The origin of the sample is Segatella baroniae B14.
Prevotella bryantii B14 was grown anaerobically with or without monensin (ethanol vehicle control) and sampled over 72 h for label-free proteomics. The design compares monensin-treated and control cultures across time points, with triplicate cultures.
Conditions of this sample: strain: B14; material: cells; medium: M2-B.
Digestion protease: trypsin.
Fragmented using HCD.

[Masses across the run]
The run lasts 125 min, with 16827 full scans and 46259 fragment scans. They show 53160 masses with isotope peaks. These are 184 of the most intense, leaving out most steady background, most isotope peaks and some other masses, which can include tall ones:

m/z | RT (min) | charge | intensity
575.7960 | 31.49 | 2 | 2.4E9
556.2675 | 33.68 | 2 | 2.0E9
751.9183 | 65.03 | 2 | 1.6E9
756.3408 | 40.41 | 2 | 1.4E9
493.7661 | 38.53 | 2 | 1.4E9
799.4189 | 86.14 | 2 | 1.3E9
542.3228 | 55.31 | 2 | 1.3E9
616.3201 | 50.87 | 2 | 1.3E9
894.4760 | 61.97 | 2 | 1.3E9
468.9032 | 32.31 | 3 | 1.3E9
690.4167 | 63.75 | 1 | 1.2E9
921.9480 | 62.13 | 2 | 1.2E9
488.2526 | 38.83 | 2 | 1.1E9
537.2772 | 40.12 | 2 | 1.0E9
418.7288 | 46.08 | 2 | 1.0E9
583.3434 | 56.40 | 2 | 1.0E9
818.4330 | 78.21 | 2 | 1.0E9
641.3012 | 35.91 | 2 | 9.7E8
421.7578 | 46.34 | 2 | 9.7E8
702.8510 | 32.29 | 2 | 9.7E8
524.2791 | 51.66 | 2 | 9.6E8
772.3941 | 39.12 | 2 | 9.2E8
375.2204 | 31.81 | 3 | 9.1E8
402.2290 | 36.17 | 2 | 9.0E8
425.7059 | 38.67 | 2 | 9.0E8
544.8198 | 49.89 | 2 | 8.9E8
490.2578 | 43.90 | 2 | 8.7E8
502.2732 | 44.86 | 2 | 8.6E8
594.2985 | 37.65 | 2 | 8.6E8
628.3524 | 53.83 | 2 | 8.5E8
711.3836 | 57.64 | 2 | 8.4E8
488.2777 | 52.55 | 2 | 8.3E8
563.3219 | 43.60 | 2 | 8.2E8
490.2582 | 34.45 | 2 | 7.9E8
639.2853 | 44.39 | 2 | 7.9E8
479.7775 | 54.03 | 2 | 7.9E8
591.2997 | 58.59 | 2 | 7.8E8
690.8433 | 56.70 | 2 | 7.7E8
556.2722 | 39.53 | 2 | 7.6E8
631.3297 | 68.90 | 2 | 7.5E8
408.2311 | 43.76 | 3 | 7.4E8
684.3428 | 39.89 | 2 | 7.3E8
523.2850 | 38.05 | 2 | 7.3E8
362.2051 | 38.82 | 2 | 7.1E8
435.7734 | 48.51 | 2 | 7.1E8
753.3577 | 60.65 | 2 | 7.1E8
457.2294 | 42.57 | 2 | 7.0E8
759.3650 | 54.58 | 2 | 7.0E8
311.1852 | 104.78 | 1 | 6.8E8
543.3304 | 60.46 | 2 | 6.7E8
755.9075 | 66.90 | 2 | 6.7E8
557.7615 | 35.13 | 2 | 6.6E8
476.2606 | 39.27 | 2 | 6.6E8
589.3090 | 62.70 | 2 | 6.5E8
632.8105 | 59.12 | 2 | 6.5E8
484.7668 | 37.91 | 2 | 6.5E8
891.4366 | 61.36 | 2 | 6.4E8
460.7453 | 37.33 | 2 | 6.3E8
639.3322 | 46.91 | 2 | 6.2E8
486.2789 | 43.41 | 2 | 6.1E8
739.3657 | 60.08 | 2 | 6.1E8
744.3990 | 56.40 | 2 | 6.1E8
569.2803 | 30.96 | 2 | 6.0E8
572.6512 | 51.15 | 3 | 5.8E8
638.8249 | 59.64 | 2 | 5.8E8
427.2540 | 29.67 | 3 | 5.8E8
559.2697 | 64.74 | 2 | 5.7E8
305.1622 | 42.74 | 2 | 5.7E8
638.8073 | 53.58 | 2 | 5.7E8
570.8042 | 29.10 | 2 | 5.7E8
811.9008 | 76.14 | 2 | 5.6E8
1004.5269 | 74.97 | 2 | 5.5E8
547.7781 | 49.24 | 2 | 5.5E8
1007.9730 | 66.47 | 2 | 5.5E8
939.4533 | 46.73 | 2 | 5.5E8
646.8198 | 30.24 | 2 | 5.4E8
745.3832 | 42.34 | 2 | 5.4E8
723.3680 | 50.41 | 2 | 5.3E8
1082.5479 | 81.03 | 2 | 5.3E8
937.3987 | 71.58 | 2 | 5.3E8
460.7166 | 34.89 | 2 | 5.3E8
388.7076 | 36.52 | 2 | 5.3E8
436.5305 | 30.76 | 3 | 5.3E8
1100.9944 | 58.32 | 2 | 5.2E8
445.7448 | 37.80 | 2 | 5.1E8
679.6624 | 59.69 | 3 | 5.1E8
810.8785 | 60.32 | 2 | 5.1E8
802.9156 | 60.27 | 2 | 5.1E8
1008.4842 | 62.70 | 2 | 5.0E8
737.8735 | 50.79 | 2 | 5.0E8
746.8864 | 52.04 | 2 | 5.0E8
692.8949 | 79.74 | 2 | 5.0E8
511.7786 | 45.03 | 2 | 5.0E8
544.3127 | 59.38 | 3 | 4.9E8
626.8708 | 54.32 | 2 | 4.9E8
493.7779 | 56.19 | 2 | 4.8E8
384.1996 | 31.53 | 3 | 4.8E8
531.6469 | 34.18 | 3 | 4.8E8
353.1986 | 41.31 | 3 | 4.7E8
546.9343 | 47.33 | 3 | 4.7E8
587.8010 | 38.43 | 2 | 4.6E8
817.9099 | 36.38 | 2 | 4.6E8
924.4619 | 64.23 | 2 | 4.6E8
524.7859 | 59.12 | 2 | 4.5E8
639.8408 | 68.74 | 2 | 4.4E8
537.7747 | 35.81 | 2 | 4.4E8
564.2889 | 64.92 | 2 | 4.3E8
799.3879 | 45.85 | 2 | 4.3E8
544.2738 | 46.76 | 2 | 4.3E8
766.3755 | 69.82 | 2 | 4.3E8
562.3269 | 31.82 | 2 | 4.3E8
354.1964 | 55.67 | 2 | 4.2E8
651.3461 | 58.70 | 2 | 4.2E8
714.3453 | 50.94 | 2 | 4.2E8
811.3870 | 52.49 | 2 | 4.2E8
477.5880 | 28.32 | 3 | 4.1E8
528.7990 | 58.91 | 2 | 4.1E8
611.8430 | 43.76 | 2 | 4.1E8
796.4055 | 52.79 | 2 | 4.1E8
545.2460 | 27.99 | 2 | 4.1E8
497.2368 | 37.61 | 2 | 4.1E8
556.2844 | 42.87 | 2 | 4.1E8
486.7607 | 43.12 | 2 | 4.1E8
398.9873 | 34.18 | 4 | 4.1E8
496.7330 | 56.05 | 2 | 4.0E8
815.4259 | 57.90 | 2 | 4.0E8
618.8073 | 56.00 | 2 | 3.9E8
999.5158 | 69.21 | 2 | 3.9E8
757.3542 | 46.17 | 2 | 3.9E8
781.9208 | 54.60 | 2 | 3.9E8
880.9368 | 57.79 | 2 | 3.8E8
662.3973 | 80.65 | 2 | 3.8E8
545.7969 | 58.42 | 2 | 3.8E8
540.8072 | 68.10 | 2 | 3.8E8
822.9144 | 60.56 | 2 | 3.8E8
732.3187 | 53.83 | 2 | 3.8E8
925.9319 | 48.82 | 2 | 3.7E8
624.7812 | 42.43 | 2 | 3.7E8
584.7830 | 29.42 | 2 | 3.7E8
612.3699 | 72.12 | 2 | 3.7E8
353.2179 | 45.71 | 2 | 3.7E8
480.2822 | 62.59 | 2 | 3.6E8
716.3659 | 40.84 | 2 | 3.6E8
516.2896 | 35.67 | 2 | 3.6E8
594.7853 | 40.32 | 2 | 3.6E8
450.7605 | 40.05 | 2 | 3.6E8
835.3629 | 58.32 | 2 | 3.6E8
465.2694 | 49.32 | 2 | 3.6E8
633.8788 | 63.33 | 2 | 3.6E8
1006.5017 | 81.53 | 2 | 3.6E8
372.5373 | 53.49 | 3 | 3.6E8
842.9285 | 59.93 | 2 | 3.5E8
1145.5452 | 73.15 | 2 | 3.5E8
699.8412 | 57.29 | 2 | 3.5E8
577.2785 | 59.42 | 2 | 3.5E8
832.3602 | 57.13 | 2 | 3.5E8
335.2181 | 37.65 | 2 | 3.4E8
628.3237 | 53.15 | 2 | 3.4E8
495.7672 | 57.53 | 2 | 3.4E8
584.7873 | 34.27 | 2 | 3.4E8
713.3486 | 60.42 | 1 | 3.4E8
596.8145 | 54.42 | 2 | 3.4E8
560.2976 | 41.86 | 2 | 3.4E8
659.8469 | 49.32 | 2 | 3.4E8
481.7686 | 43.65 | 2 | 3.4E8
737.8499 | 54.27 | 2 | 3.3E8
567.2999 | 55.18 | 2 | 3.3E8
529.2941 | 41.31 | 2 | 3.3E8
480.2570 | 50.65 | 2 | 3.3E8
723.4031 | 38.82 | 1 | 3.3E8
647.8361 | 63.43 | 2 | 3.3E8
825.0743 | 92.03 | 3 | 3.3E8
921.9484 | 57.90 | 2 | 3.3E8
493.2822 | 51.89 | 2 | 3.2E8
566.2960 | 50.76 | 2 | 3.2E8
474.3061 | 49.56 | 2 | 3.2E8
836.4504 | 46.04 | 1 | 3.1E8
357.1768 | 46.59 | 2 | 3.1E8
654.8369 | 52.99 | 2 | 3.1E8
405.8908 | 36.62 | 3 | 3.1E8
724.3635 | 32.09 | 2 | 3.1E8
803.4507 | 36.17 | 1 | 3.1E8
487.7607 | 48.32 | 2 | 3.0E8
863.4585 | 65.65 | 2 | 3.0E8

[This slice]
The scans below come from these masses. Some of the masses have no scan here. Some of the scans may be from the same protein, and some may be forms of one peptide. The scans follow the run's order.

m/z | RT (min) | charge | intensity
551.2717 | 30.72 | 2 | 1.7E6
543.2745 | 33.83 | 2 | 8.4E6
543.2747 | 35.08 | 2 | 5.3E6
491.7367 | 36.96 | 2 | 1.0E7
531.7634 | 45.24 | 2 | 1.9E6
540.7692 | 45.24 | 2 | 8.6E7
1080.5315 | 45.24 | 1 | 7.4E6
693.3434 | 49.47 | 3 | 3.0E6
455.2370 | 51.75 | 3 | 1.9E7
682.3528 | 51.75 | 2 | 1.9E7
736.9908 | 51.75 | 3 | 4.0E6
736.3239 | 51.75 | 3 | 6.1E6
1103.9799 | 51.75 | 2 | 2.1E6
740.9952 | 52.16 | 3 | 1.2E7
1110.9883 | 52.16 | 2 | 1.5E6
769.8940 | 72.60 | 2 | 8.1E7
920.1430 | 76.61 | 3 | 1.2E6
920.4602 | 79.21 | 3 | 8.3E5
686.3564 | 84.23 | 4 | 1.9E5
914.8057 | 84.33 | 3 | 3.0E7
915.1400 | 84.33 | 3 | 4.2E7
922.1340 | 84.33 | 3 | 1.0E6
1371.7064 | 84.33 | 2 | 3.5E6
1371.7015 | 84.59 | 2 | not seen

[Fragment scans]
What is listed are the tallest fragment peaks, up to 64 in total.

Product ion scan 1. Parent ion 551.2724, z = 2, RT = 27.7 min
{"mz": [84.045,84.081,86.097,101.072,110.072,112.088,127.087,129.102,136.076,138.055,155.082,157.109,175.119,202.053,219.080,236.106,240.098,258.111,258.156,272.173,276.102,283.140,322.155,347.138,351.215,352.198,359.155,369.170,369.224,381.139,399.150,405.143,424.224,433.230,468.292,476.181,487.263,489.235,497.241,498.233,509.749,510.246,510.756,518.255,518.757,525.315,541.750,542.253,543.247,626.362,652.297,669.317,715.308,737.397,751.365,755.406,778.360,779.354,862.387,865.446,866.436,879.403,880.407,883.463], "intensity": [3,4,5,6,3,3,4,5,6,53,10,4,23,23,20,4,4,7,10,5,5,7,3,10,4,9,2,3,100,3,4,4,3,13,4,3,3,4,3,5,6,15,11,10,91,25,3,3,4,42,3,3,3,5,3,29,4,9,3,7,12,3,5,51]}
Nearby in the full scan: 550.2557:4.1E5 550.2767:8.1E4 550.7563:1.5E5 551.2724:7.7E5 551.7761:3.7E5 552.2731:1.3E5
Plausible peptides:
#1 AM[Oxidation]QETGVPPR | high
Assigned peaks: 175.119 y1 +R, 272.173 y2 +P, 369.224 y3 +P, 468.292 y4 +V, 525.315 y5 +G, 626.362 y6 +T, 755.406 y7 +E, 883.463 y8 +Q, 219.080 b2 +AM[Oxidation], 347.138 b3 +Q, 476.181 b4 +E, 157.109 y1-18, 351.215 y3-18, 352.198 y3-17, 737.397 y7-18, 865.446 y8-18, 866.436 y8-17, 433.230 y8-18(2+), 155.082 b2-64, 283.140 b3-64, 669.317 b7-64, 715.308 b7-18, 240.098 int(QE-18), 258.111 int(QE), 276.102 int(M[Oxidation]Q), 359.155 int(QET), 405.143 int(M[Oxidation]QE), 84.045 imm E-18, 101.072 imm Q, 112.088 imm R-17

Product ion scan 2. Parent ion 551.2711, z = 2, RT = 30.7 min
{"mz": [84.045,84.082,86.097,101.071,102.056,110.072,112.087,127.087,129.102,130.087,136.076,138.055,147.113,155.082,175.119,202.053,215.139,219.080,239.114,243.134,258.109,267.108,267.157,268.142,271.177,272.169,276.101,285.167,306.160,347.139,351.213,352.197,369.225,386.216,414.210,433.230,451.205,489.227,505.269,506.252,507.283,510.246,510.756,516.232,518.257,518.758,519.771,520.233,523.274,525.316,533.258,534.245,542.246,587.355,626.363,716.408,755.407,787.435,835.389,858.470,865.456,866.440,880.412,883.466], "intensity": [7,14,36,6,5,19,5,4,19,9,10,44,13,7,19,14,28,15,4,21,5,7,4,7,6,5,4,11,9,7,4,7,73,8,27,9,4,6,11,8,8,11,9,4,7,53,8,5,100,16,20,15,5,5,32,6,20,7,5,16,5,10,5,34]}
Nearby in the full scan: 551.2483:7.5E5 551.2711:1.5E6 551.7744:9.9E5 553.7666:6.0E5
The same precursor as scan 1, but 3 min later. Recurring here: scan 1's b3, y1, y2, y3, y5, y6, y7 and y8.
Plausible peptides:
#1 AM[Oxidation]QETGVPPR | high
Assigned peaks: 175.119 y1 +R, 272.169 y2 +P, 369.225 y3 +P, 525.316 y5 +GV, 626.363 y6 +T, 755.407 y7 +E, 883.466 y8 +Q, 219.080 b2 +AM[Oxidation], 347.139 b3 +Q, 351.213 y3-18, 352.197 y3-17, 865.456 y8-18, 866.440 y8-17, 433.230 y8-18(2+), 155.082 b2-64, 84.045 imm E-18, 101.071 imm Q, 102.056 imm E, 112.087 imm R-17

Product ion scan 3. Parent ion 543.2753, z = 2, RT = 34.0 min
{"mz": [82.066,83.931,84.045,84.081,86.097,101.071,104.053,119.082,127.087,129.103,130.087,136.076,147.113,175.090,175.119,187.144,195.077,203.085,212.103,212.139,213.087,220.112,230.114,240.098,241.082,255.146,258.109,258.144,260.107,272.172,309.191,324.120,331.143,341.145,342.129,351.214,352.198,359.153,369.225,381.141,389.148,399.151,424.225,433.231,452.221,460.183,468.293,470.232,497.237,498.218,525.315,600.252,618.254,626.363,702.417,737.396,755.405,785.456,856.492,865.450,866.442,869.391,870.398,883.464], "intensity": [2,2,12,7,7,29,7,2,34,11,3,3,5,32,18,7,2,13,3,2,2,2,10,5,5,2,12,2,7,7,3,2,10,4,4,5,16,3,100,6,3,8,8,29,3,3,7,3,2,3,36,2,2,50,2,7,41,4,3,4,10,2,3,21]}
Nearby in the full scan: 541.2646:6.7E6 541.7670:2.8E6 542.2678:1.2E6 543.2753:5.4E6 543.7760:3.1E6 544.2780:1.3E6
Relative to scan 2, the neutral mass is about 15.99 Da lighter. Shared peaks include scan 2's y1, y2, y3, y5, y6, y7 and y8. Shifted by that mass: that scan's b2 to 203.085, b3 to 331.143.
Plausible peptides:
#1 AMQETGVPPR | high
Assigned peaks: 175.119 y1 +R, 272.172 y2 +P, 369.225 y3 +P, 468.293 y4 +V, 525.315 y5 +G, 626.363 y6 +T, 755.405 y7 +E, 883.464 y8 +Q, 203.085 b2 +AM, 331.143 b3 +Q, 460.183 b4 +E, 618.254 b6 +TG, 255.146 y2-17, 351.214 y3-18, 352.198 y3-17, 737.396 y7-18, 865.450 y8-18, 866.442 y8-17, 433.231 y8-18(2+), 175.090 a2, 230.114 int(QE-28), 240.098 int(QE-18), 258.109 int(QE), 258.144 int(TGV), 260.107 int(MQ), 389.148 int(MQE), 84.045 imm E-18, 101.071 imm Q, 104.053 imm M

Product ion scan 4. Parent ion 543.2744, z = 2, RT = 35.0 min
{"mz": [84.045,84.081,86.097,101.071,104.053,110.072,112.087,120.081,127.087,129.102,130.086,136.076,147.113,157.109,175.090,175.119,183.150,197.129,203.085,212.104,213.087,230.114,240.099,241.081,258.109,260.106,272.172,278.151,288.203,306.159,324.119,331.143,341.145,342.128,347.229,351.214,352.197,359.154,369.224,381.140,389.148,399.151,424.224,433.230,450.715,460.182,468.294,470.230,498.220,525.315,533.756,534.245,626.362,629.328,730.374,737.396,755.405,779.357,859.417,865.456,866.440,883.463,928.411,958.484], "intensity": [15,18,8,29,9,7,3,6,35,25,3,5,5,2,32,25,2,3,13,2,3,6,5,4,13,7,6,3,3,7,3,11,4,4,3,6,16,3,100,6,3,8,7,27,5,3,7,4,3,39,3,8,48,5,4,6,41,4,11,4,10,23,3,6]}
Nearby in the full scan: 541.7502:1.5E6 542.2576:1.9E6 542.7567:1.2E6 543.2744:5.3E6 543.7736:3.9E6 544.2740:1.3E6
Same precursor as scan 3. The peaks in common include that scan's y1, y2, y3, y4, y5, y6, y7 and y8.
Plausible peptides:
#1 AMQETGVPPR | high
Assigned peaks: 175.119 y1 +R, 272.172 y2 +P, 369.224 y3 +P, 468.294 y4 +V, 525.315 y5 +G, 626.362 y6 +T, 755.405 y7 +E, 883.463 y8 +Q, 203.085 b2 +AM, 331.143 b3 +Q, 460.182 b4 +E, 157.109 y1-18, 351.214 y3-18, 352.197 y3-17, 737.396 y7-18, 865.456 y8-18, 866.440 y8-17, 433.230 y8-18(2+), 175.090 a2, 197.129 int(VP), 230.114 int(QE-28), 240.099 int(QE-18), 258.109 int(QE), 260.106 int(MQ), 341.145 int(QET-18), 359.154 int(QET), 389.148 int(MQE), 84.045 imm E-18, 101.071 imm Q, 104.053 imm M, 112.087 imm R-17

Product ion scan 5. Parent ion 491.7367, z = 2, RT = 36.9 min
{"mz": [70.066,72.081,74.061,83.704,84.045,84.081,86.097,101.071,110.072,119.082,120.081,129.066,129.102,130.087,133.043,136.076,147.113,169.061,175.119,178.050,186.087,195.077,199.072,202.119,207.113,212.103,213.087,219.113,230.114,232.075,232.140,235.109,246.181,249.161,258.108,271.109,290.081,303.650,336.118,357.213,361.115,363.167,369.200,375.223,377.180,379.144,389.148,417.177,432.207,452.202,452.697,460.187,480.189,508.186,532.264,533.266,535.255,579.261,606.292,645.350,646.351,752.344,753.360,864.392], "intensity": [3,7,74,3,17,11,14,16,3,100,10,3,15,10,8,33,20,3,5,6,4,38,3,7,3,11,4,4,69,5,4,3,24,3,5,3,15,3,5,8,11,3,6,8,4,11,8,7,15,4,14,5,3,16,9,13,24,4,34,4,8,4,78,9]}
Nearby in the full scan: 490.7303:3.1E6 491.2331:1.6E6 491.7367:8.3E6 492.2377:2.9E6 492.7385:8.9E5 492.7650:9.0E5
Plausible peptides:
#1 TQFAC[Carbamidomethyl]EVK | high
Assigned peaks: 147.113 y1 +K, 246.181 y2 +V, 375.223 y3 +E, 535.255 y4 +C[Carbamidomethyl], 606.292 y5 +A, 303.650 y5(2+), 753.360 y6 +F, 230.114 b2 +TQ, 377.180 b3 +F, 129.102 y1-18, 130.087 y1-17, 357.213 y3-18, 864.392 y7-17, 432.207 y7-18(2+), 212.103 b2-18, 213.087 b2-17, 74.061 a1, 202.119 a2, 219.113 int(FA), 232.075 int(AC[Carbamidomethyl]), 290.081 int(C[Carbamidomethyl]E), 361.115 int(AC[Carbamidomethyl]E), 379.144 int(FAC[Carbamidomethyl]), 389.148 int(C[Carbamidomethyl]EV), 460.187 int(AC[Carbamidomethyl]EV), 508.186 int(FAC[Carbamidomethyl]E), 72.081 imm V, 84.045 imm E-18, 84.081 imm K-17, 101.071 imm Q, 120.081 imm F, 133.043 imm C(cam)

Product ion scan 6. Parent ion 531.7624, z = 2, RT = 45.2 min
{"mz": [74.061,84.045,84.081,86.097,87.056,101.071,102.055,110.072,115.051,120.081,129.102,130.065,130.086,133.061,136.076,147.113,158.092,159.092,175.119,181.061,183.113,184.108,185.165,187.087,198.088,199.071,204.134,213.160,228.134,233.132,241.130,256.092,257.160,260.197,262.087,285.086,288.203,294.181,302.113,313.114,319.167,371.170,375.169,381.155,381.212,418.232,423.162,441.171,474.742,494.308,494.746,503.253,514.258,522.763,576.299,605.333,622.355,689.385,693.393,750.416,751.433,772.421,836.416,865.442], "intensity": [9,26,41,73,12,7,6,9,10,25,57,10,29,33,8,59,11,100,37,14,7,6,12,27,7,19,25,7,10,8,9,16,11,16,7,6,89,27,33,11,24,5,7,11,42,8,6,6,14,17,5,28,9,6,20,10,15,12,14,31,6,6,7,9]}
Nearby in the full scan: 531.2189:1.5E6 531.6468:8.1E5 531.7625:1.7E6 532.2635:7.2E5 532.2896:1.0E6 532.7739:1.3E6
Plausible peptides:
#1 GGT[Dehydrated]DGAQLSFK | fairly high
Assigned peaks: 147.113 y1 +K, 294.181 y2 +F, 381.212 y3 +S, 622.355 y5 +QL, 693.393 y6 +A, 750.416 y7 +G, 865.442 y8 +D, 474.742 y9(2+) +T[Dehydrated], 503.253 y10(2+) +G, 115.051 b2 +GG, 198.088 b3 +T[Dehydrated], 313.114 b4 +D, 441.171 b6 +GA, 129.102 y1-18, 130.086 y1-17, 605.333 y5-17, 423.162 b6-18, 87.056 a2, 522.763 precursor-18(2+), 256.092 int(GT[Dehydrated]D), 84.045 imm Q-17, 84.081 imm K-17, 86.097 imm L/I, 101.071 imm Q, 120.081 imm F

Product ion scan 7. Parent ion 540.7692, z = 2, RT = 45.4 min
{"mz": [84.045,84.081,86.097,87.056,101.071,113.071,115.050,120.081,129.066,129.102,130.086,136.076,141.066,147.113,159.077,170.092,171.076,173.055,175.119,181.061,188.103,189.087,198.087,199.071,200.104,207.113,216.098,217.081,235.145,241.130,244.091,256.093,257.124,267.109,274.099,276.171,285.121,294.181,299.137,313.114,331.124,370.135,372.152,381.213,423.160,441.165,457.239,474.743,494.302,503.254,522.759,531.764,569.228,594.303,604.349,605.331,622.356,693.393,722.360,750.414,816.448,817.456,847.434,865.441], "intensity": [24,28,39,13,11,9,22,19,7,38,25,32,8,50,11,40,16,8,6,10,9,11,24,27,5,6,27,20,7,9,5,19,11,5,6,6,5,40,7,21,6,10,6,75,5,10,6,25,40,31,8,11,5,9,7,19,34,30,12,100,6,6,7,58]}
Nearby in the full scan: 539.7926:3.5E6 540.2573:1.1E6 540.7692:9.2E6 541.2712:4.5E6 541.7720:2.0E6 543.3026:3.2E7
Against scan 6, the neutral mass is about 18.01 Da heavier. The peaks in common include scan 6's b2, y1, y2, y3, y5, y6, y7 and y8. Shifted by that mass: scan 6's b3 to 216.098, b4 to 331.124.
Plausible peptides:
#1 GGTDGAQLSFK | high
Assigned peaks: 147.113 y1 +K, 294.181 y2 +F, 381.213 y3 +S, 494.302 y4 +L, 622.356 y5 +Q, 693.393 y6 +A, 750.414 y7 +G, 865.441 y8 +D, 115.050 b2 +GG, 216.098 b3 +T, 331.124 b4 +D, 129.102 y1-18, 130.086 y1-17, 276.171 y2-18, 604.349 y5-18, 605.331 y5-17, 847.434 y8-18, 474.743 y9-18(2+), 503.254 y10-18(2+), 198.087 b3-18, 313.114 b4-18, 370.135 b5-18, 569.228 b7-18, 87.056 a2, 188.103 a3, 531.764 precursor-18(2+), 129.066 int(GA), 141.066 int(GT-18), 159.077 int(GT), 173.055 int(DG), 189.087 int(TD-28), 199.071 int(TD-18), 200.104 int(AQ), 217.081 int(TD), 244.091 int(DGA), 257.124 int(GAQ), 372.152 int(DGAQ), 84.045 imm Q-17, 84.081 imm K-17, 86.097 imm L/I, 101.071 imm Q, 120.081 imm F

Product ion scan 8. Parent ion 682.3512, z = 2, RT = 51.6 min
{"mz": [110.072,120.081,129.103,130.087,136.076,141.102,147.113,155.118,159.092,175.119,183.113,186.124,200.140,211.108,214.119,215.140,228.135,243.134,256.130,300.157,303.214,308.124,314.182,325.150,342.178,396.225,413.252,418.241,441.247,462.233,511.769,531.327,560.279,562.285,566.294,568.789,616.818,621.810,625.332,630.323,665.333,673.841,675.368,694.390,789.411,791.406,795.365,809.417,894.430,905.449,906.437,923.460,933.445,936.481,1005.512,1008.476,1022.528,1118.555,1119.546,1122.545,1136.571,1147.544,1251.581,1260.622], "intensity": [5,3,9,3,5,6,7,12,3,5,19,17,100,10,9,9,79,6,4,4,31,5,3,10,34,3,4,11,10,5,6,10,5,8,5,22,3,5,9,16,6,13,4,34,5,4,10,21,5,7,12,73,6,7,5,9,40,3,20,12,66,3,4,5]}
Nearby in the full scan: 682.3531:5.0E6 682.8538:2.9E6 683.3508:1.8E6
Plausible peptides:
#1 NLNVNDYIDRK | high
Assigned peaks: 147.113 y1 +K, 303.214 y2 +R, 418.241 y3 +D, 531.327 y4 +I, 694.390 y5 +Y, 809.417 y6 +D, 923.460 y7 +N, 462.233 y7(2+), 1022.528 y8 +V, 511.769 y8(2+), 1136.571 y9 +N, 568.789 y9(2+), 625.332 y10(2+) +L, 228.135 b2 +NL, 342.178 b3 +N, 441.247 b4 +V, 129.103 y1-18, 130.087 y1-17, 791.406 y6-18, 905.449 y7-18, 906.437 y7-17, 1118.555 y9-18, 1119.546 y9-17, 560.279 y9-17(2+), 616.818 y10-17(2+), 211.108 b2-17, 325.150 b3-17, 200.140 a2, 314.182 a3, 413.252 a4, 673.841 precursor-17(2+), 186.124 int(NV-28), 214.119 int(NV), 136.076 imm Y
Looks chimeric with: IEGEFNLSAQEK (2+, m/z 682.84): 243.134 b2, 300.157 b3, 562.285 y5, 675.368 y6, 789.411 y7, 936.481 y8, 1122.545 y10, 1251.581 y11

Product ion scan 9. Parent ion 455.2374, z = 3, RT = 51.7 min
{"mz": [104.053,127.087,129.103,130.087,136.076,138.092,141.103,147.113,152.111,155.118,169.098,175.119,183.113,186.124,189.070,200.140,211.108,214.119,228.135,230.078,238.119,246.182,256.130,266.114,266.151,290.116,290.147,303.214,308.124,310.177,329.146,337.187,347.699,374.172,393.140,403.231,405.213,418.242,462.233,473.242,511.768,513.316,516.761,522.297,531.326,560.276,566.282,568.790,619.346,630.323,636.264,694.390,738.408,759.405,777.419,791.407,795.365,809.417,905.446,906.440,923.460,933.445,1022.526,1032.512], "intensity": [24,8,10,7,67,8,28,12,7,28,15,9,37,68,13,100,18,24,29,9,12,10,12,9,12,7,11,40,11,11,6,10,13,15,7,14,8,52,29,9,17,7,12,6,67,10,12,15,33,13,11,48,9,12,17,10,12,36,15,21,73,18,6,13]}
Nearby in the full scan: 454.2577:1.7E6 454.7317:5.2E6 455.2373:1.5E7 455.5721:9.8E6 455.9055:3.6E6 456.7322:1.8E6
Same neutral mass as scan 8, in a different charge state and at about the same time. The peaks in common include that scan's y4, y5, y6, y7, y7(2+), y8, y8(2+) and y9(2+).
Plausible peptides:
#1 NLNVNDYIDRK | high
Assigned peaks: 147.113 y1 +K, 303.214 y2 +R, 152.111 y2(2+), 418.242 y3 +D, 531.326 y4 +I, 694.390 y5 +Y, 347.699 y5(2+), 809.417 y6 +D, 405.213 y6(2+), 923.460 y7 +N, 462.233 y7(2+), 1022.526 y8 +V, 511.768 y8(2+), 568.790 y9(2+) +N, 228.135 b2 +NL, 129.103 y1-18, 130.087 y1-17, 513.316 y4-18, 791.407 y6-18, 905.446 y7-18, 906.440 y7-17, 560.276 y9-17(2+), 211.108 b2-17, 200.140 a2, 186.124 int(NV-28), 214.119 int(NV), 230.078 int(ND), 329.146 int(VND), 393.140 int(NDY), 136.076 imm Y
Looks chimeric with: MGTPFEVK (2+, m/z 454.73): 189.070 b2, 246.182 y2, 290.116 b3, 522.297 y4, 619.346 y5, 777.419 y7

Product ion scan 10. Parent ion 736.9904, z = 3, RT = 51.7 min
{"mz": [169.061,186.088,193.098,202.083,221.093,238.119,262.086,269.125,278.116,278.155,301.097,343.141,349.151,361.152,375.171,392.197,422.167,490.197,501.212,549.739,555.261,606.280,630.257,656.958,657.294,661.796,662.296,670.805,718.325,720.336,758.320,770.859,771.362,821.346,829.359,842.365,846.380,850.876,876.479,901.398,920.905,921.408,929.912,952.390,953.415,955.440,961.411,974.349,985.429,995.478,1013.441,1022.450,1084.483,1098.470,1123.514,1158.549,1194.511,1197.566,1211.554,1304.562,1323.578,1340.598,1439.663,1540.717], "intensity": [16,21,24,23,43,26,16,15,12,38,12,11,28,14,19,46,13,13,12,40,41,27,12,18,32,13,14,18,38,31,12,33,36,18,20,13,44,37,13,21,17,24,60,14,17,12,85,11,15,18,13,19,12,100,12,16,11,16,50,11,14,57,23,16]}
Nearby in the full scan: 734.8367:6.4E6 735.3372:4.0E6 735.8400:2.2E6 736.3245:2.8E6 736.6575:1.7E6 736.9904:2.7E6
Plausible peptides:
#1 YGQGTC[Carbamidomethyl]TVELHDQYYNMK as its M+2 isotope | high
Assigned peaks: 278.155 y2 +MK, 392.197 y3 +N, 555.261 y4 +Y, 718.325 y5 +Y, 846.380 y6 +Q, 961.411 y7 +D, 1098.470 y8 +H, 549.739 y8(2+), 1211.554 y9 +L, 606.280 y9(2+), 1340.598 y10 +E, 670.805 y10(2+), 1439.663 y11 +V, 720.336 y11(2+), 1540.717 y12 +T, 770.859 y12(2+), 850.876 y13(2+) +C[Carbamidomethyl], 901.398 y14(2+) +T, 929.912 y15(2+) +G, 1022.450 y17(2+) +GQ, 221.093 b2 +YG, 349.151 b3 +Q, 375.171 y3-17, 829.359 y6-17, 1323.578 y10-17, 661.796 y10-18(2+), 842.365 y13-17(2+), 920.905 y15-18(2+), 985.429 y16-17(2+), 1013.441 y17-18(2+), 490.197 b5-17, 193.098 a2, 186.088 int(GQ), 262.086 int(TC[Carbamidomethyl]), 278.116 int(YN), 343.141 int(C[Carbamidomethyl]TV-18), 361.152 int(C[Carbamidomethyl]TV), 662.296 y10-18(2+) M+1, 771.362 y12(2+) M+1, 921.408 y15-18(2+) M+1

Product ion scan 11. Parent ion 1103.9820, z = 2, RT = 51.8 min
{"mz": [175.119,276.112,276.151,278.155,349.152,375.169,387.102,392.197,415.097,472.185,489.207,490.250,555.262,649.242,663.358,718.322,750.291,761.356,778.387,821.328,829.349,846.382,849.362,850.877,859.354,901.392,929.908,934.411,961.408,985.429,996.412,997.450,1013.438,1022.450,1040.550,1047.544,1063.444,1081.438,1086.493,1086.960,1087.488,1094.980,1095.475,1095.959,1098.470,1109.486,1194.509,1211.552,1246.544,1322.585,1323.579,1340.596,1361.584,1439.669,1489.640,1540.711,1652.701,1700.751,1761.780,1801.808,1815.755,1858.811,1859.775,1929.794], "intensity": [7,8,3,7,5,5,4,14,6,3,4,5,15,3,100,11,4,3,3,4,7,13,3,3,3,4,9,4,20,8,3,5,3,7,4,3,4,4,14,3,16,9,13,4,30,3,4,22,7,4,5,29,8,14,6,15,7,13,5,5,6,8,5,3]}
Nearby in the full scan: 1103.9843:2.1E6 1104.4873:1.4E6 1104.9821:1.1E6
Plausible peptides:
#1 YGQGTC[Carbamidomethyl]TVELHDQYYNMK | high
Assigned peaks: 278.155 y2 +MK, 392.197 y3 +N, 555.262 y4 +Y, 718.322 y5 +Y, 846.382 y6 +Q, 961.408 y7 +D, 1098.470 y8 +H, 1211.552 y9 +L, 1340.596 y10 +E, 1439.669 y11 +V, 1540.711 y12 +T, 1700.751 y13 +C[Carbamidomethyl], 850.877 y13(2+), 1801.808 y14 +T, 901.392 y14(2+), 1858.811 y15 +G, 929.908 y15(2+), 1022.450 y17(2+) +GQ, 349.152 b3 +YGQ, 996.412 b9, 1109.486 b10 +L, 1246.544 b11 +H, 1361.584 b12 +D, 1489.640 b13 +Q, 1652.701 b14 +Y, 1815.755 b15 +Y, 1929.794 b16 +N, 375.169 y3-17, 829.349 y6-17, 1081.438 y8-17, 1194.509 y9-17, 1322.585 y10-18, 1323.579 y10-17, 985.429 y16-17(2+), 1013.438 y17-18(2+), 489.207 b5-18, 649.242 b6-18, 750.291 b7-18, 849.362 b8-18, 1094.980 precursor-18(2+), 1095.475 precursor-17(2+)

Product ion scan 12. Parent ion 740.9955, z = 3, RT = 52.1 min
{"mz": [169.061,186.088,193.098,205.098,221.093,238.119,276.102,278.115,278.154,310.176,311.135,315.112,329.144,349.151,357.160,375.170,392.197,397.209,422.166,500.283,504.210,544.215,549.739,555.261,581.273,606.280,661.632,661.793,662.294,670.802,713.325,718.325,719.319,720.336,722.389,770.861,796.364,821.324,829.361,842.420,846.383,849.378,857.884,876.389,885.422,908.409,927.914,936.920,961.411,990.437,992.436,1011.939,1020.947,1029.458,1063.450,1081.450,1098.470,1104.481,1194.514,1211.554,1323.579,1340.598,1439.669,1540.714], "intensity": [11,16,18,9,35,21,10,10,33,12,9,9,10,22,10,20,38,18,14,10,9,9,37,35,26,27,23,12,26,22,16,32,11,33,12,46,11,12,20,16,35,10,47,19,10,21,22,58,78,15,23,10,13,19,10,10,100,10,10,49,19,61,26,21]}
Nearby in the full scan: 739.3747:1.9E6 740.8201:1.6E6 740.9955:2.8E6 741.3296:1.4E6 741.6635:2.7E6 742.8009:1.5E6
Relative to scan 11, this peptide measures about 14.02 Da heavier. Shared peaks include scan 11's y5, y6, y7, y8, y9, y10, y11 and y12. Moved by the same mass, divided by the ion's charge: scan 11's y13(2+) to 857.884, y14(2+) to 908.409, y15(2+) to 936.920, y17(2+) to 1029.458.
Plausible peptides:
#1 YGQGTC[Propionamide]TVELHDQYYNMK | fairly high
Assigned peaks: 278.154 y2 +MK, 392.197 y3 +N, 555.261 y4 +Y, 718.325 y5 +Y, 846.383 y6 +Q, 961.411 y7 +D, 1098.470 y8 +H, 549.739 y8(2+), 1211.554 y9 +L, 606.280 y9(2+), 1340.598 y10 +E, 670.802 y10(2+), 1439.669 y11 +V, 720.336 y11(2+), 1540.714 y12 +T, 770.861 y12(2+), 857.884 y13(2+) +C[Propionamide], 908.409 y14(2+) +T, 936.920 y15(2+) +G, 1029.458 y17(2+) +GQ, 221.093 b2 +YG, 349.151 b3 +Q, 375.170 y3-17, 829.361 y6-17, 1081.450 y8-17, 1323.579 y10-17, 661.793 y10-18(2+), 662.294 y10-17(2+), 849.378 y13-17(2+), 927.914 y15-18(2+), 992.436 y16-17(2+), 1020.947 y17-17(2+), 193.098 a2, 186.088 int(GQ), 276.102 int(TC[Propionamide]), 278.115 int(YN), 504.210 int(C[Propionamide]TVE), 544.215 int(HDQY)

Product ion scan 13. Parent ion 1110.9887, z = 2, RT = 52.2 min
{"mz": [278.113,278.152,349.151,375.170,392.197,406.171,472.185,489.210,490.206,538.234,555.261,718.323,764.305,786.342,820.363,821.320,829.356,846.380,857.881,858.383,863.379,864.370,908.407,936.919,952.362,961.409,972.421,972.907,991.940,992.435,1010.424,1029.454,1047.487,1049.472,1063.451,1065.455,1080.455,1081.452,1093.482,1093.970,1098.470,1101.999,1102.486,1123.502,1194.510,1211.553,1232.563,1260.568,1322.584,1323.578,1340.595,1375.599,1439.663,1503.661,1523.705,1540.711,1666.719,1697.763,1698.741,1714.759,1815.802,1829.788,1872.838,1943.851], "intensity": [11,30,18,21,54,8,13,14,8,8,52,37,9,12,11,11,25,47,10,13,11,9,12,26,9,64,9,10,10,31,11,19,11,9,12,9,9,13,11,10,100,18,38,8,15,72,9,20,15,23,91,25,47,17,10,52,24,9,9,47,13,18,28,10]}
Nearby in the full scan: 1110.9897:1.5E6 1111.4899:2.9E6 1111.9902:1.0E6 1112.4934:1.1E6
Same neutral mass as scan 12, in a different charge state and at about the same time. Recurring here: that scan's y9, y10, y11, y12, y13(2+), y14(2+), y15(2+) and y17(2+).
Plausible peptides:
#1 YGQGTC[Propionamide]TVELHDQYYNMK | fairly high
Assigned peaks: 278.152 y2 +MK, 392.197 y3 +N, 555.261 y4 +Y, 718.323 y5 +Y, 846.380 y6 +Q, 961.409 y7 +D, 1098.470 y8 +H, 1211.553 y9 +L, 1340.595 y10 +E, 1439.663 y11 +V, 1540.711 y12 +T, 1714.759 y13 +C[Propionamide], 857.881 y13(2+), 1815.802 y14 +T, 908.407 y14(2+), 1872.838 y15 +G, 936.919 y15(2+), 1029.454 y17(2+) +GQ, 349.151 b3 +YGQ, 406.171 b4 +G, 1010.424 b9, 1123.502 b10 +L, 1260.568 b11 +H, 1375.599 b12 +D, 1503.661 b13 +Q, 1666.719 b14 +Y, 1829.788 b15 +Y, 972.421 b16(2+) +N, 375.170 y3-17, 538.234 y4-17, 829.356 y6-17, 1080.455 y8-18, 1081.452 y8-17, 1322.584 y10-18, 1323.578 y10-17, 1523.705 y12-17, 991.940 y16-18(2+), 992.435 y16-17(2+), 489.210 b5-18, 764.305 b7-18, 863.379 b8-18, 1102.486 precursor-17(2+), 278.113 int(YN), 858.383 y13(2+) M+1

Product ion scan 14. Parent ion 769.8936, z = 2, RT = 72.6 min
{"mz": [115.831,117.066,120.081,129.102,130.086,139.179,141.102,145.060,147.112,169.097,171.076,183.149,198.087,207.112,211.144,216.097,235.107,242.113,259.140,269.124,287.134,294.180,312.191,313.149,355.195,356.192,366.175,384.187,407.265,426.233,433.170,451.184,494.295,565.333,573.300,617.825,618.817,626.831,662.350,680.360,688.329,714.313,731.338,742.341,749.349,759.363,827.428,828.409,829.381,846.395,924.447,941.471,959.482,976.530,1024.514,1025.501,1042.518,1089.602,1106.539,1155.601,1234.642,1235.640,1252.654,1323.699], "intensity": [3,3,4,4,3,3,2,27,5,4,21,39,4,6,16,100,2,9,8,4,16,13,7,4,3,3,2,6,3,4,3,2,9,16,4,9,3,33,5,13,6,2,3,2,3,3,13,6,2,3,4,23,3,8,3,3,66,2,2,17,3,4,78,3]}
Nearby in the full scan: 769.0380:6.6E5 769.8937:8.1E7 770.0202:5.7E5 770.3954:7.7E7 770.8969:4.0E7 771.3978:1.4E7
Plausible peptides:
#1 SGAAPITNFDASLFK | high
Assigned peaks: 147.112 y1 +K, 294.180 y2 +F, 407.265 y3 +L, 494.295 y4 +S, 565.333 y5 +A, 680.360 y6 +D, 827.428 y7 +F, 941.471 y8 +N, 1042.518 y9 +T, 1155.601 y10 +I, 1252.654 y11 +P, 626.831 y11(2+), 1323.699 y12 +A, 662.350 y12(2+), 145.060 b2 +SG, 216.097 b3 +A, 287.134 b4 +A, 384.187 b5 +P, 129.102 y1-18, 130.086 y1-17, 924.447 y8-17, 1024.514 y9-18, 1025.501 y9-17, 1234.642 y11-18, 617.825 y11-18(2+), 198.087 b3-18, 269.124 b4-18, 366.175 b5-18, 117.066 a2, 259.140 a4, 356.192 a5, 141.102 int(AP-28), 169.097 int(AP), 183.149 int(PI-28), 211.144 int(PI), 312.191 int(PIT), 426.233 int(PITN), 573.300 int(PITNF), 688.329 int(PITNFD), 120.081 imm F, 1235.640 y11-18 M+1

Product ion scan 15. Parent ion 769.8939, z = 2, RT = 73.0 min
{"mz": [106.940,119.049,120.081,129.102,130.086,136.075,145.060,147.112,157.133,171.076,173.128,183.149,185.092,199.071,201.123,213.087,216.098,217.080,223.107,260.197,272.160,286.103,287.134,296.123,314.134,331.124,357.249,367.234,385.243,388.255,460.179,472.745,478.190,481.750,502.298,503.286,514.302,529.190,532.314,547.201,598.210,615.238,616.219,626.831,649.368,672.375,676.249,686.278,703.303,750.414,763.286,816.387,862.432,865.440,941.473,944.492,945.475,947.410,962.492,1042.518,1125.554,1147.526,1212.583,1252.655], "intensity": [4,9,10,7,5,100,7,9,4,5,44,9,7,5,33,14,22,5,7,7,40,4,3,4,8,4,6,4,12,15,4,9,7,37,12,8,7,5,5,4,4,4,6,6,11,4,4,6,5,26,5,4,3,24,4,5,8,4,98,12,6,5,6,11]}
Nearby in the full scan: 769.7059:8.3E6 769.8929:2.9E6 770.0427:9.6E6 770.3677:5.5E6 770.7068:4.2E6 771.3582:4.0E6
Same precursor as scan 14 and at about the same time. Recurring here: scan 14's b2, b3, b4, y1, y8, y9, y11 and y11(2+).
Plausible peptides:
#1 SGAAPITNFDASLFK | fairly high
Assigned peaks: 147.112 y1 +K, 941.473 y8, 1042.518 y9 +T, 1252.655 y11 +PI, 626.831 y11(2+), 145.060 b2 +SG, 216.098 b3 +A, 287.134 b4 +A, 129.102 y1-18, 130.086 y1-17, 120.081 imm F

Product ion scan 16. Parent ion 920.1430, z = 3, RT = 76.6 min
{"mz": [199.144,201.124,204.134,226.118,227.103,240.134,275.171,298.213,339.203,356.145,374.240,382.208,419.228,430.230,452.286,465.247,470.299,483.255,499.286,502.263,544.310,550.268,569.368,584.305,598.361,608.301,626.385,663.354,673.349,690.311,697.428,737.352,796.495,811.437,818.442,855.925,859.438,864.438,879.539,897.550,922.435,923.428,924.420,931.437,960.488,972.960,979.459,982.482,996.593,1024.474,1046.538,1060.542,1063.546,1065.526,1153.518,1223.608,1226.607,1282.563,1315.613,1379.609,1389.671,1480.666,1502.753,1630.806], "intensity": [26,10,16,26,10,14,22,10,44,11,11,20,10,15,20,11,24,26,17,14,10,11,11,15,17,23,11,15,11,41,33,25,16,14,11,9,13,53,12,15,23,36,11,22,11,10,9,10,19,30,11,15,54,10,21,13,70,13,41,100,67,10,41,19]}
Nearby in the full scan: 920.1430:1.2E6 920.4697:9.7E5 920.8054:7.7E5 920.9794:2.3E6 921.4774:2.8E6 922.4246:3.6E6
Plausible peptides:
#1 VVVTGLGAVTPLGNTPEETWESM[Oxidation]VAGK | fairly high
Assigned peaks: 204.134 y2 +GK, 275.171 y3 +A, 374.240 y4 +V, 608.301 y6 +SM[Oxidation], 737.352 y7 +E, 923.428 y8 +W, 1024.474 y9 +T, 1153.518 y10 +E, 1282.563 y11 +E, 1379.609 y12 +P, 690.311 y12(2+), 1480.666 y13 +T, 931.437 y17(2+), 199.144 b2 +VV, 298.213 b3 +V, 569.368 b6 +TGL, 626.385 b7 +G, 697.428 b8 +A, 796.495 b9 +V, 897.550 b10 +T, 544.310 y6-64, 673.349 y7-64, 1315.613 y12-64, 922.435 y17-18(2+), 972.960 y18-18(2+), 879.539 b10-18, 356.145 int(PEE), 382.208 int(PLGN), 483.255 int(PLGNT)
Looks chimeric with: IPQLYYGTEILMNGTK (2+, m/z 920.98): 339.203 b3, 419.228 y4, 452.286 b4, 550.268 y5, 663.354 y6, 1063.546 y10, 1065.526 b9, 1226.607 y11, 1389.671 y12, 1502.753 y13, 1630.806 y14

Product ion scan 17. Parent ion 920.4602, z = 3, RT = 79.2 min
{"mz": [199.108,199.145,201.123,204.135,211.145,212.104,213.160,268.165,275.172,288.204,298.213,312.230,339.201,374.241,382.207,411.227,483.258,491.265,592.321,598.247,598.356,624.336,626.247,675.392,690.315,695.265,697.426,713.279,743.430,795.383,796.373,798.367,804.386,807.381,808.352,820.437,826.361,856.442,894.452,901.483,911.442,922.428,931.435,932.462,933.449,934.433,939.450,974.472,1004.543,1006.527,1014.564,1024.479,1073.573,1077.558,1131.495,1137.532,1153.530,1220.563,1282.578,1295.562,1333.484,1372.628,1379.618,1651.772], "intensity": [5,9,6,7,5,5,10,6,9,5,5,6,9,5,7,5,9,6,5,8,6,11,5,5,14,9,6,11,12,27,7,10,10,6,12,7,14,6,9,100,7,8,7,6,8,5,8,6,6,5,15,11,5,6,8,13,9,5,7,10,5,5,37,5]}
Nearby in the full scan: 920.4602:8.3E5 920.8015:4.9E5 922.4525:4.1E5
Plausible peptides:
#1 VVVTGLGAVTPLGNTPEETW[Oxidation]ESMVAGK as its M+1 isotope | medium
#2 VVVTGLGAVTPLGNTPEETWESM[Oxidation]VAGK as its M+1 isotope | very low
The peaks do not settle the modification site.
Assigned peaks for the first candidate: 204.135 y2 +GK, 275.172 y3 +A, 374.241 y4 +V, 1024.479 y9, 1153.530 y10 +E, 1379.618 y12 +PE, 690.315 y12(2+), 931.435 y17(2+), 199.145 b2 +VV, 298.213 b3 +V, 697.426 b8, 922.428 y17-18(2+), 268.165 int(PLG), 382.207 int(PLGN), 483.258 int(PLGNT)

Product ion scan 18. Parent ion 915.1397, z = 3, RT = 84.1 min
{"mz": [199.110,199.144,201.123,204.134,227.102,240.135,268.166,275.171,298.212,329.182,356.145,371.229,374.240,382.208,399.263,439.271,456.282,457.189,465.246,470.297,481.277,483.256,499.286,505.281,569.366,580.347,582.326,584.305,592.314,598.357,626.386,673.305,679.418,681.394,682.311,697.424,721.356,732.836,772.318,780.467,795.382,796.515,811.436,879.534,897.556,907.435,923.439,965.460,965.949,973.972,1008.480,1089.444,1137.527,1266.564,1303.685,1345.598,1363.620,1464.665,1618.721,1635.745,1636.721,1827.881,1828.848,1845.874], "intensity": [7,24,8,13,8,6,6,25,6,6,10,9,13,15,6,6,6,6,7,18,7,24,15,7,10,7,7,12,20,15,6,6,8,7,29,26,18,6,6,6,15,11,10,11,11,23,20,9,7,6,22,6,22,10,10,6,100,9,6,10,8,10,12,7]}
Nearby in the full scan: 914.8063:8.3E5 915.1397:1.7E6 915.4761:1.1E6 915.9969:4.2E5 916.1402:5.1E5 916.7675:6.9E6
Plausible peptides:
#1 VVVTGLGAVTPLGNTPEETWESMVAGK as its M+1 isotope | high
Assigned peaks: 204.134 y2 +GK, 275.171 y3 +A, 374.240 y4 +V, 505.281 y5 +M, 592.314 y6 +S, 721.356 y7 +E, 907.435 y8 +W, 1008.480 y9 +T, 1137.527 y10 +E, 1266.564 y11 +E, 1363.620 y12 +P, 682.311 y12(2+), 1464.665 y13 +T, 732.836 y13(2+), 1635.745 y15 +GN, 1845.874 y17 +PL, 923.439 y17(2+), 973.972 y18(2+) +T, 199.144 b2 +VV, 298.212 b3 +V, 399.263 b4 +T, 456.282 b5 +G, 569.366 b6 +L, 626.386 b7 +G, 697.424 b8 +A, 1345.598 y12-18, 673.305 y12-18(2+), 1618.721 y15-17, 1827.881 y17-18, 1828.848 y17-17, 965.460 y18-17(2+), 679.418 b8-18, 879.534 b10-18, 199.110 int(TP), 201.123 int(VT), 227.102 int(PE), 268.166 int(PLG), 329.182 int(TGLG), 356.145 int(PEE), 371.229 int(VTGL), 382.208 int(PLGN), 483.256 int(PLGNT), 772.318 int(PEETWE)

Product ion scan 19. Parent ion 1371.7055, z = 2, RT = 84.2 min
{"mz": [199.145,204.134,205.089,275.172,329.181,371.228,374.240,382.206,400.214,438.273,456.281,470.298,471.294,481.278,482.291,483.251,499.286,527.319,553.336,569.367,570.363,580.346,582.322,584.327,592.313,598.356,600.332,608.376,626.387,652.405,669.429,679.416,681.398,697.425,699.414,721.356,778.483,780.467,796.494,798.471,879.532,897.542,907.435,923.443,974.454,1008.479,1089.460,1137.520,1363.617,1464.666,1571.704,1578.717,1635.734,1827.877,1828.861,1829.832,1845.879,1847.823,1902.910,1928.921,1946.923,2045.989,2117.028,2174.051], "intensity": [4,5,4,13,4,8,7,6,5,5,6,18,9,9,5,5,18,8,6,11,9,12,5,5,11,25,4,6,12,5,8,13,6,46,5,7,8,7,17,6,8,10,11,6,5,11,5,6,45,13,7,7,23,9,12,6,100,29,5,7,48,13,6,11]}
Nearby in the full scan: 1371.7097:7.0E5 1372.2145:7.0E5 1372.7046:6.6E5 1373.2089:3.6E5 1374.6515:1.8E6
Against scan 16, this peptide measures about 16.01 Da lighter. Shared peaks include scan 16's b6, b7, b8, b9, b10, y2, y3 and y4. Shifted by that mass: scan 16's y7 to 721.356, y8 to 907.435, y9 to 1008.479, y10 to 1137.520, y12 to 1363.617.
Plausible peptides:
#1 VVVTGLGAVTPLGNTPEETWESMVAGK | high
Assigned peaks: 204.134 y2 +GK, 275.172 y3 +A, 374.240 y4 +V, 592.313 y6 +SM, 721.356 y7 +E, 907.435 y8 +W, 1008.479 y9 +T, 1137.520 y10 +E, 1363.617 y12 +PE, 1464.666 y13 +T, 1578.717 y14 +N, 1635.734 y15 +G, 1845.879 y17 +PL, 923.443 y17(2+), 1946.923 y18 +T, 2045.989 y19 +V, 2117.028 y20 +A, 2174.051 y21 +G, 199.145 b2 +VV, 456.281 b5 +VTG, 569.367 b6 +L, 626.387 b7 +G, 697.425 b8 +A, 796.494 b9 +V, 897.542 b10 +T, 1928.921 y18-18, 438.273 b5-18, 608.376 b7-18, 679.416 b8-18, 778.483 b9-18, 879.532 b10-18, 669.429 a8, 329.181 int(TGLG), 371.228 int(VTGL), 382.206 int(PLGN)

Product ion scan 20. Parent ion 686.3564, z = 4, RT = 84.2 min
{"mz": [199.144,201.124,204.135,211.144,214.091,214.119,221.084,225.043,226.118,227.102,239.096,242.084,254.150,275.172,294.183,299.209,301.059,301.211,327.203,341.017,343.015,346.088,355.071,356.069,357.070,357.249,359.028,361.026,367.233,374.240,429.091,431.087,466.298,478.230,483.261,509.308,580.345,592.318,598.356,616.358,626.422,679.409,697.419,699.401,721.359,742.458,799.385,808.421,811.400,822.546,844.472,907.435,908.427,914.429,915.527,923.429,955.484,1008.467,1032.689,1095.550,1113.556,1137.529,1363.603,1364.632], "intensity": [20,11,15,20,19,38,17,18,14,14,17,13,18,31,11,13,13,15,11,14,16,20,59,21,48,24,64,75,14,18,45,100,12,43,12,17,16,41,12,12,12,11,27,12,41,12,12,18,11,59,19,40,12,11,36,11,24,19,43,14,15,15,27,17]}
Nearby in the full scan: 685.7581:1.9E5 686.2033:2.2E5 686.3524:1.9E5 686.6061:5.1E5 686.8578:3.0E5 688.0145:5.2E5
Same neutral mass as scan 19, in a different charge state and at about the same time. The peaks in common include that scan's y4, y6, y7, y8, y9, y10, y12 and y17(2+).
Plausible peptides:
#1 VVVTGLGAVTPLGNTPEETWESMVAGK | fairly high
Assigned peaks: 204.135 y2 +GK, 275.172 y3 +A, 374.240 y4 +V, 592.318 y6 +SM, 721.359 y7 +E, 907.435 y8 +W, 1008.467 y9 +T, 1137.529 y10 +E, 1363.603 y12 +PE, 923.429 y17(2+), 199.144 b2 +VV, 697.419 b8, 914.429 y17-18(2+), 679.409 b8-18

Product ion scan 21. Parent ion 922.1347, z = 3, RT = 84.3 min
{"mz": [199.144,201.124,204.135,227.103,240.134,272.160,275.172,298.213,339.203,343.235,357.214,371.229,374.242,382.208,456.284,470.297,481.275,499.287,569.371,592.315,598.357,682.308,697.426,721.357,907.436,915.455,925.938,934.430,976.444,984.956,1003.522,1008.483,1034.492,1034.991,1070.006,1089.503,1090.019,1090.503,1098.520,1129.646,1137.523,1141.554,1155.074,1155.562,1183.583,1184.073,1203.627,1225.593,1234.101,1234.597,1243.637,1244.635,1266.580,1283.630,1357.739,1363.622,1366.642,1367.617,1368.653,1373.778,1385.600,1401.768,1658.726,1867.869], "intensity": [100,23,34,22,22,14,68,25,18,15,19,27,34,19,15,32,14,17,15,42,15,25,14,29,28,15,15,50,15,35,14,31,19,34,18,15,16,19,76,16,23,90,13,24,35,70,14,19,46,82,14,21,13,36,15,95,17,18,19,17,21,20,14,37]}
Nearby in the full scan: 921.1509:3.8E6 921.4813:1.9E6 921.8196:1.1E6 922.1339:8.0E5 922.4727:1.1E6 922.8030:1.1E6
Plausible peptides: no reliable match

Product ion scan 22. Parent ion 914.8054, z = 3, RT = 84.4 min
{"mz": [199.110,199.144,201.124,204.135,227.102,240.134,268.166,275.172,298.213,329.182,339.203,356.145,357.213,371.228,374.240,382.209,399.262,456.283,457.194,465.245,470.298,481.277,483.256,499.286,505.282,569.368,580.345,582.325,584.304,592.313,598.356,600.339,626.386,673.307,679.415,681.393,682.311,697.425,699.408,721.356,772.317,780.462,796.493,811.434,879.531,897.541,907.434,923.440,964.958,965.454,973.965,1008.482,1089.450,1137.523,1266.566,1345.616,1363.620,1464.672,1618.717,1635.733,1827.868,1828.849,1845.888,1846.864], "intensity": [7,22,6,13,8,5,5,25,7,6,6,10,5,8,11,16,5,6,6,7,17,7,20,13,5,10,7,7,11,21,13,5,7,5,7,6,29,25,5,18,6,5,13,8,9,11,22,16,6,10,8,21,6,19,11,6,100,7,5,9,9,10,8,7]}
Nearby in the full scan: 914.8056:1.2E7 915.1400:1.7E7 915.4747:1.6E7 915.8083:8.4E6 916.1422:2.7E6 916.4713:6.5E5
Same neutral mass as scan 19, in a different charge state and at about the same time. The peaks in common include scan 19's y7, y8, y9, y10, y12, y13, y15 and y17(2+).
Plausible peptides:
#1 VVVTGLGAVTPLGNTPEETWESMVAGK | high
Assigned peaks: 204.135 y2 +GK, 275.172 y3 +A, 374.240 y4 +V, 505.282 y5 +M, 592.313 y6 +S, 721.356 y7 +E, 907.434 y8 +W, 1008.482 y9 +T, 1137.523 y10 +E, 1266.566 y11 +E, 1363.620 y12 +P, 682.311 y12(2+), 1464.672 y13 +T, 1635.733 y15 +GN, 923.440 y17(2+) +PL, 973.965 y18(2+) +T, 199.144 b2 +VV, 298.213 b3 +V, 399.262 b4 +T, 456.283 b5 +G, 569.368 b6 +L, 626.386 b7 +G, 697.425 b8 +A, 796.493 b9 +V, 897.541 b10 +T, 357.213 y4-17, 1345.616 y12-18, 673.307 y12-18(2+), 1618.717 y15-17, 1827.868 y17-18, 1828.849 y17-17, 964.958 y18-18(2+), 965.454 y18-17(2+), 679.415 b8-18, 879.531 b10-18, 199.110 int(TP), 201.124 int(VT), 227.102 int(PE), 268.166 int(PLG), 329.182 int(TGLG), 356.145 int(PEE), 371.228 int(VTGL), 382.209 int(PLGN), 457.194 int(TPEE), 483.256 int(PLGNT), 772.317 int(PEETWE)

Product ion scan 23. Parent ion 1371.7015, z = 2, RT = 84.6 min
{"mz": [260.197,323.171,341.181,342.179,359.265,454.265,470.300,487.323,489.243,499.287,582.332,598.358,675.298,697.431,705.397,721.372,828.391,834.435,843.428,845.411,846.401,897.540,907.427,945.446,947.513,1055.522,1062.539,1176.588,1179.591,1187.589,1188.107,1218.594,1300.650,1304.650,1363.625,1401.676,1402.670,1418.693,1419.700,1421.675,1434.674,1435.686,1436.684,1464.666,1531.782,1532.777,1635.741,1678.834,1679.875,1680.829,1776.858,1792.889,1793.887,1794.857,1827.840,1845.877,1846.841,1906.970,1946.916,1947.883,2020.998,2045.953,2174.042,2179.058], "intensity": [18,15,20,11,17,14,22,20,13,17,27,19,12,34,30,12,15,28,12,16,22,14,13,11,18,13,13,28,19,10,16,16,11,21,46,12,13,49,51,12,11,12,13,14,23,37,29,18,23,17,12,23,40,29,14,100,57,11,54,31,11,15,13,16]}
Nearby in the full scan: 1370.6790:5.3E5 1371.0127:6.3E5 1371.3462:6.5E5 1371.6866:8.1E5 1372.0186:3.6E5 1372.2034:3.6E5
Same neutral mass as scan 22, at another charge and at about the same time. The peaks in common include scan 22's b8, b10, y8, y12, y13 and y15.
Plausible peptides:
#1 VVVTGLGAVTPLGNTPEETWESMVAGK | fairly high
Assigned peaks: 907.427 y8, 1363.625 y12, 1464.666 y13 +T, 1635.741 y15 +GN, 1845.877 y17 +PL, 1946.916 y18 +T, 2045.953 y19 +V, 2174.042 y21 +GA, 697.431 b8, 897.540 b10 +VT, 1827.840 y17-18

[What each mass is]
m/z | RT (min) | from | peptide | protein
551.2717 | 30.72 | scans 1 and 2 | AM[Oxidation]QETGVPPR | pepT
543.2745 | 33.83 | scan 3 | AMQETGVPPR | pepT
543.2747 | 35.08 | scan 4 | AMQETGVPPR | pepT
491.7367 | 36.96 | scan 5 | TQFAC[Carbamidomethyl]EVK | fabF
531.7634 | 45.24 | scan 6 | GGT[Dehydrated]DGAQLSFK | pepT
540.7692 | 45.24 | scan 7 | GGTDGAQLSFK | pepT
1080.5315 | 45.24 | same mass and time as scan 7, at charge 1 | GGTDGAQLSFK | pepT
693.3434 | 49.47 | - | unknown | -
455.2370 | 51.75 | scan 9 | NLNVNDYIDRK | fabF
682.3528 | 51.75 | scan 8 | NLNVNDYIDRK | fabF
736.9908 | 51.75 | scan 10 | YGQGTC[Carbamidomethyl]TVELHDQYYNMK as its M+2 isotope | pepT
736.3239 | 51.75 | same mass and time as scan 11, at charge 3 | YGQGTC[Carbamidomethyl]TVELHDQYYNMK | pepT
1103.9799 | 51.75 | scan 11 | YGQGTC[Carbamidomethyl]TVELHDQYYNMK | pepT
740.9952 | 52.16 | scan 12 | YGQGTC[Propionamide]TVELHDQYYNMK | pepT
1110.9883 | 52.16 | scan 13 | YGQGTC[Propionamide]TVELHDQYYNMK | pepT
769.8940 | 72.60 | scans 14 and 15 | SGAAPITNFDASLFK | fabF
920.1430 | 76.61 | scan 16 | VVVTGLGAVTPLGNTPEETWESM[Oxidation]VAGK | fabF
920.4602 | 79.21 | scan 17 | VVVTGLGAVTPLGNTPEETW[Oxidation]ESMVAGK as its M+1 isotope (site uncertain) | fabF
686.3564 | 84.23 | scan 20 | VVVTGLGAVTPLGNTPEETWESMVAGK | fabF
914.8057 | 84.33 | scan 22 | VVVTGLGAVTPLGNTPEETWESMVAGK | fabF
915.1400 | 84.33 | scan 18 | VVVTGLGAVTPLGNTPEETWESMVAGK as its M+1 isotope | fabF
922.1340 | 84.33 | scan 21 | unknown | -
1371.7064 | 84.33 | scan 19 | VVVTGLGAVTPLGNTPEETWESMVAGK | fabF
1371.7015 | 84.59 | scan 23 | VVVTGLGAVTPLGNTPEETWESMVAGK | fabF

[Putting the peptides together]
- Scans 1, 2, 3, 4, 6, 7, 10, 11, 12 and 13: 3 peptides of Peptidase T (pepT, D8DUS1, Segatella baroniae). These scans cover residues 304-321, 337-346 and 352-362 of its 407 residues.
- Scans 5, 8, 9, 14, 15, 16, 17, 18, 19, 20, 22 and 23: 4 peptides of 3-oxoacyl-[acyl-carrier-protein] synthase 2 (fabF, D8DXQ1, Segatella baroniae). These scans cover residues 6-66 of its 420 residues.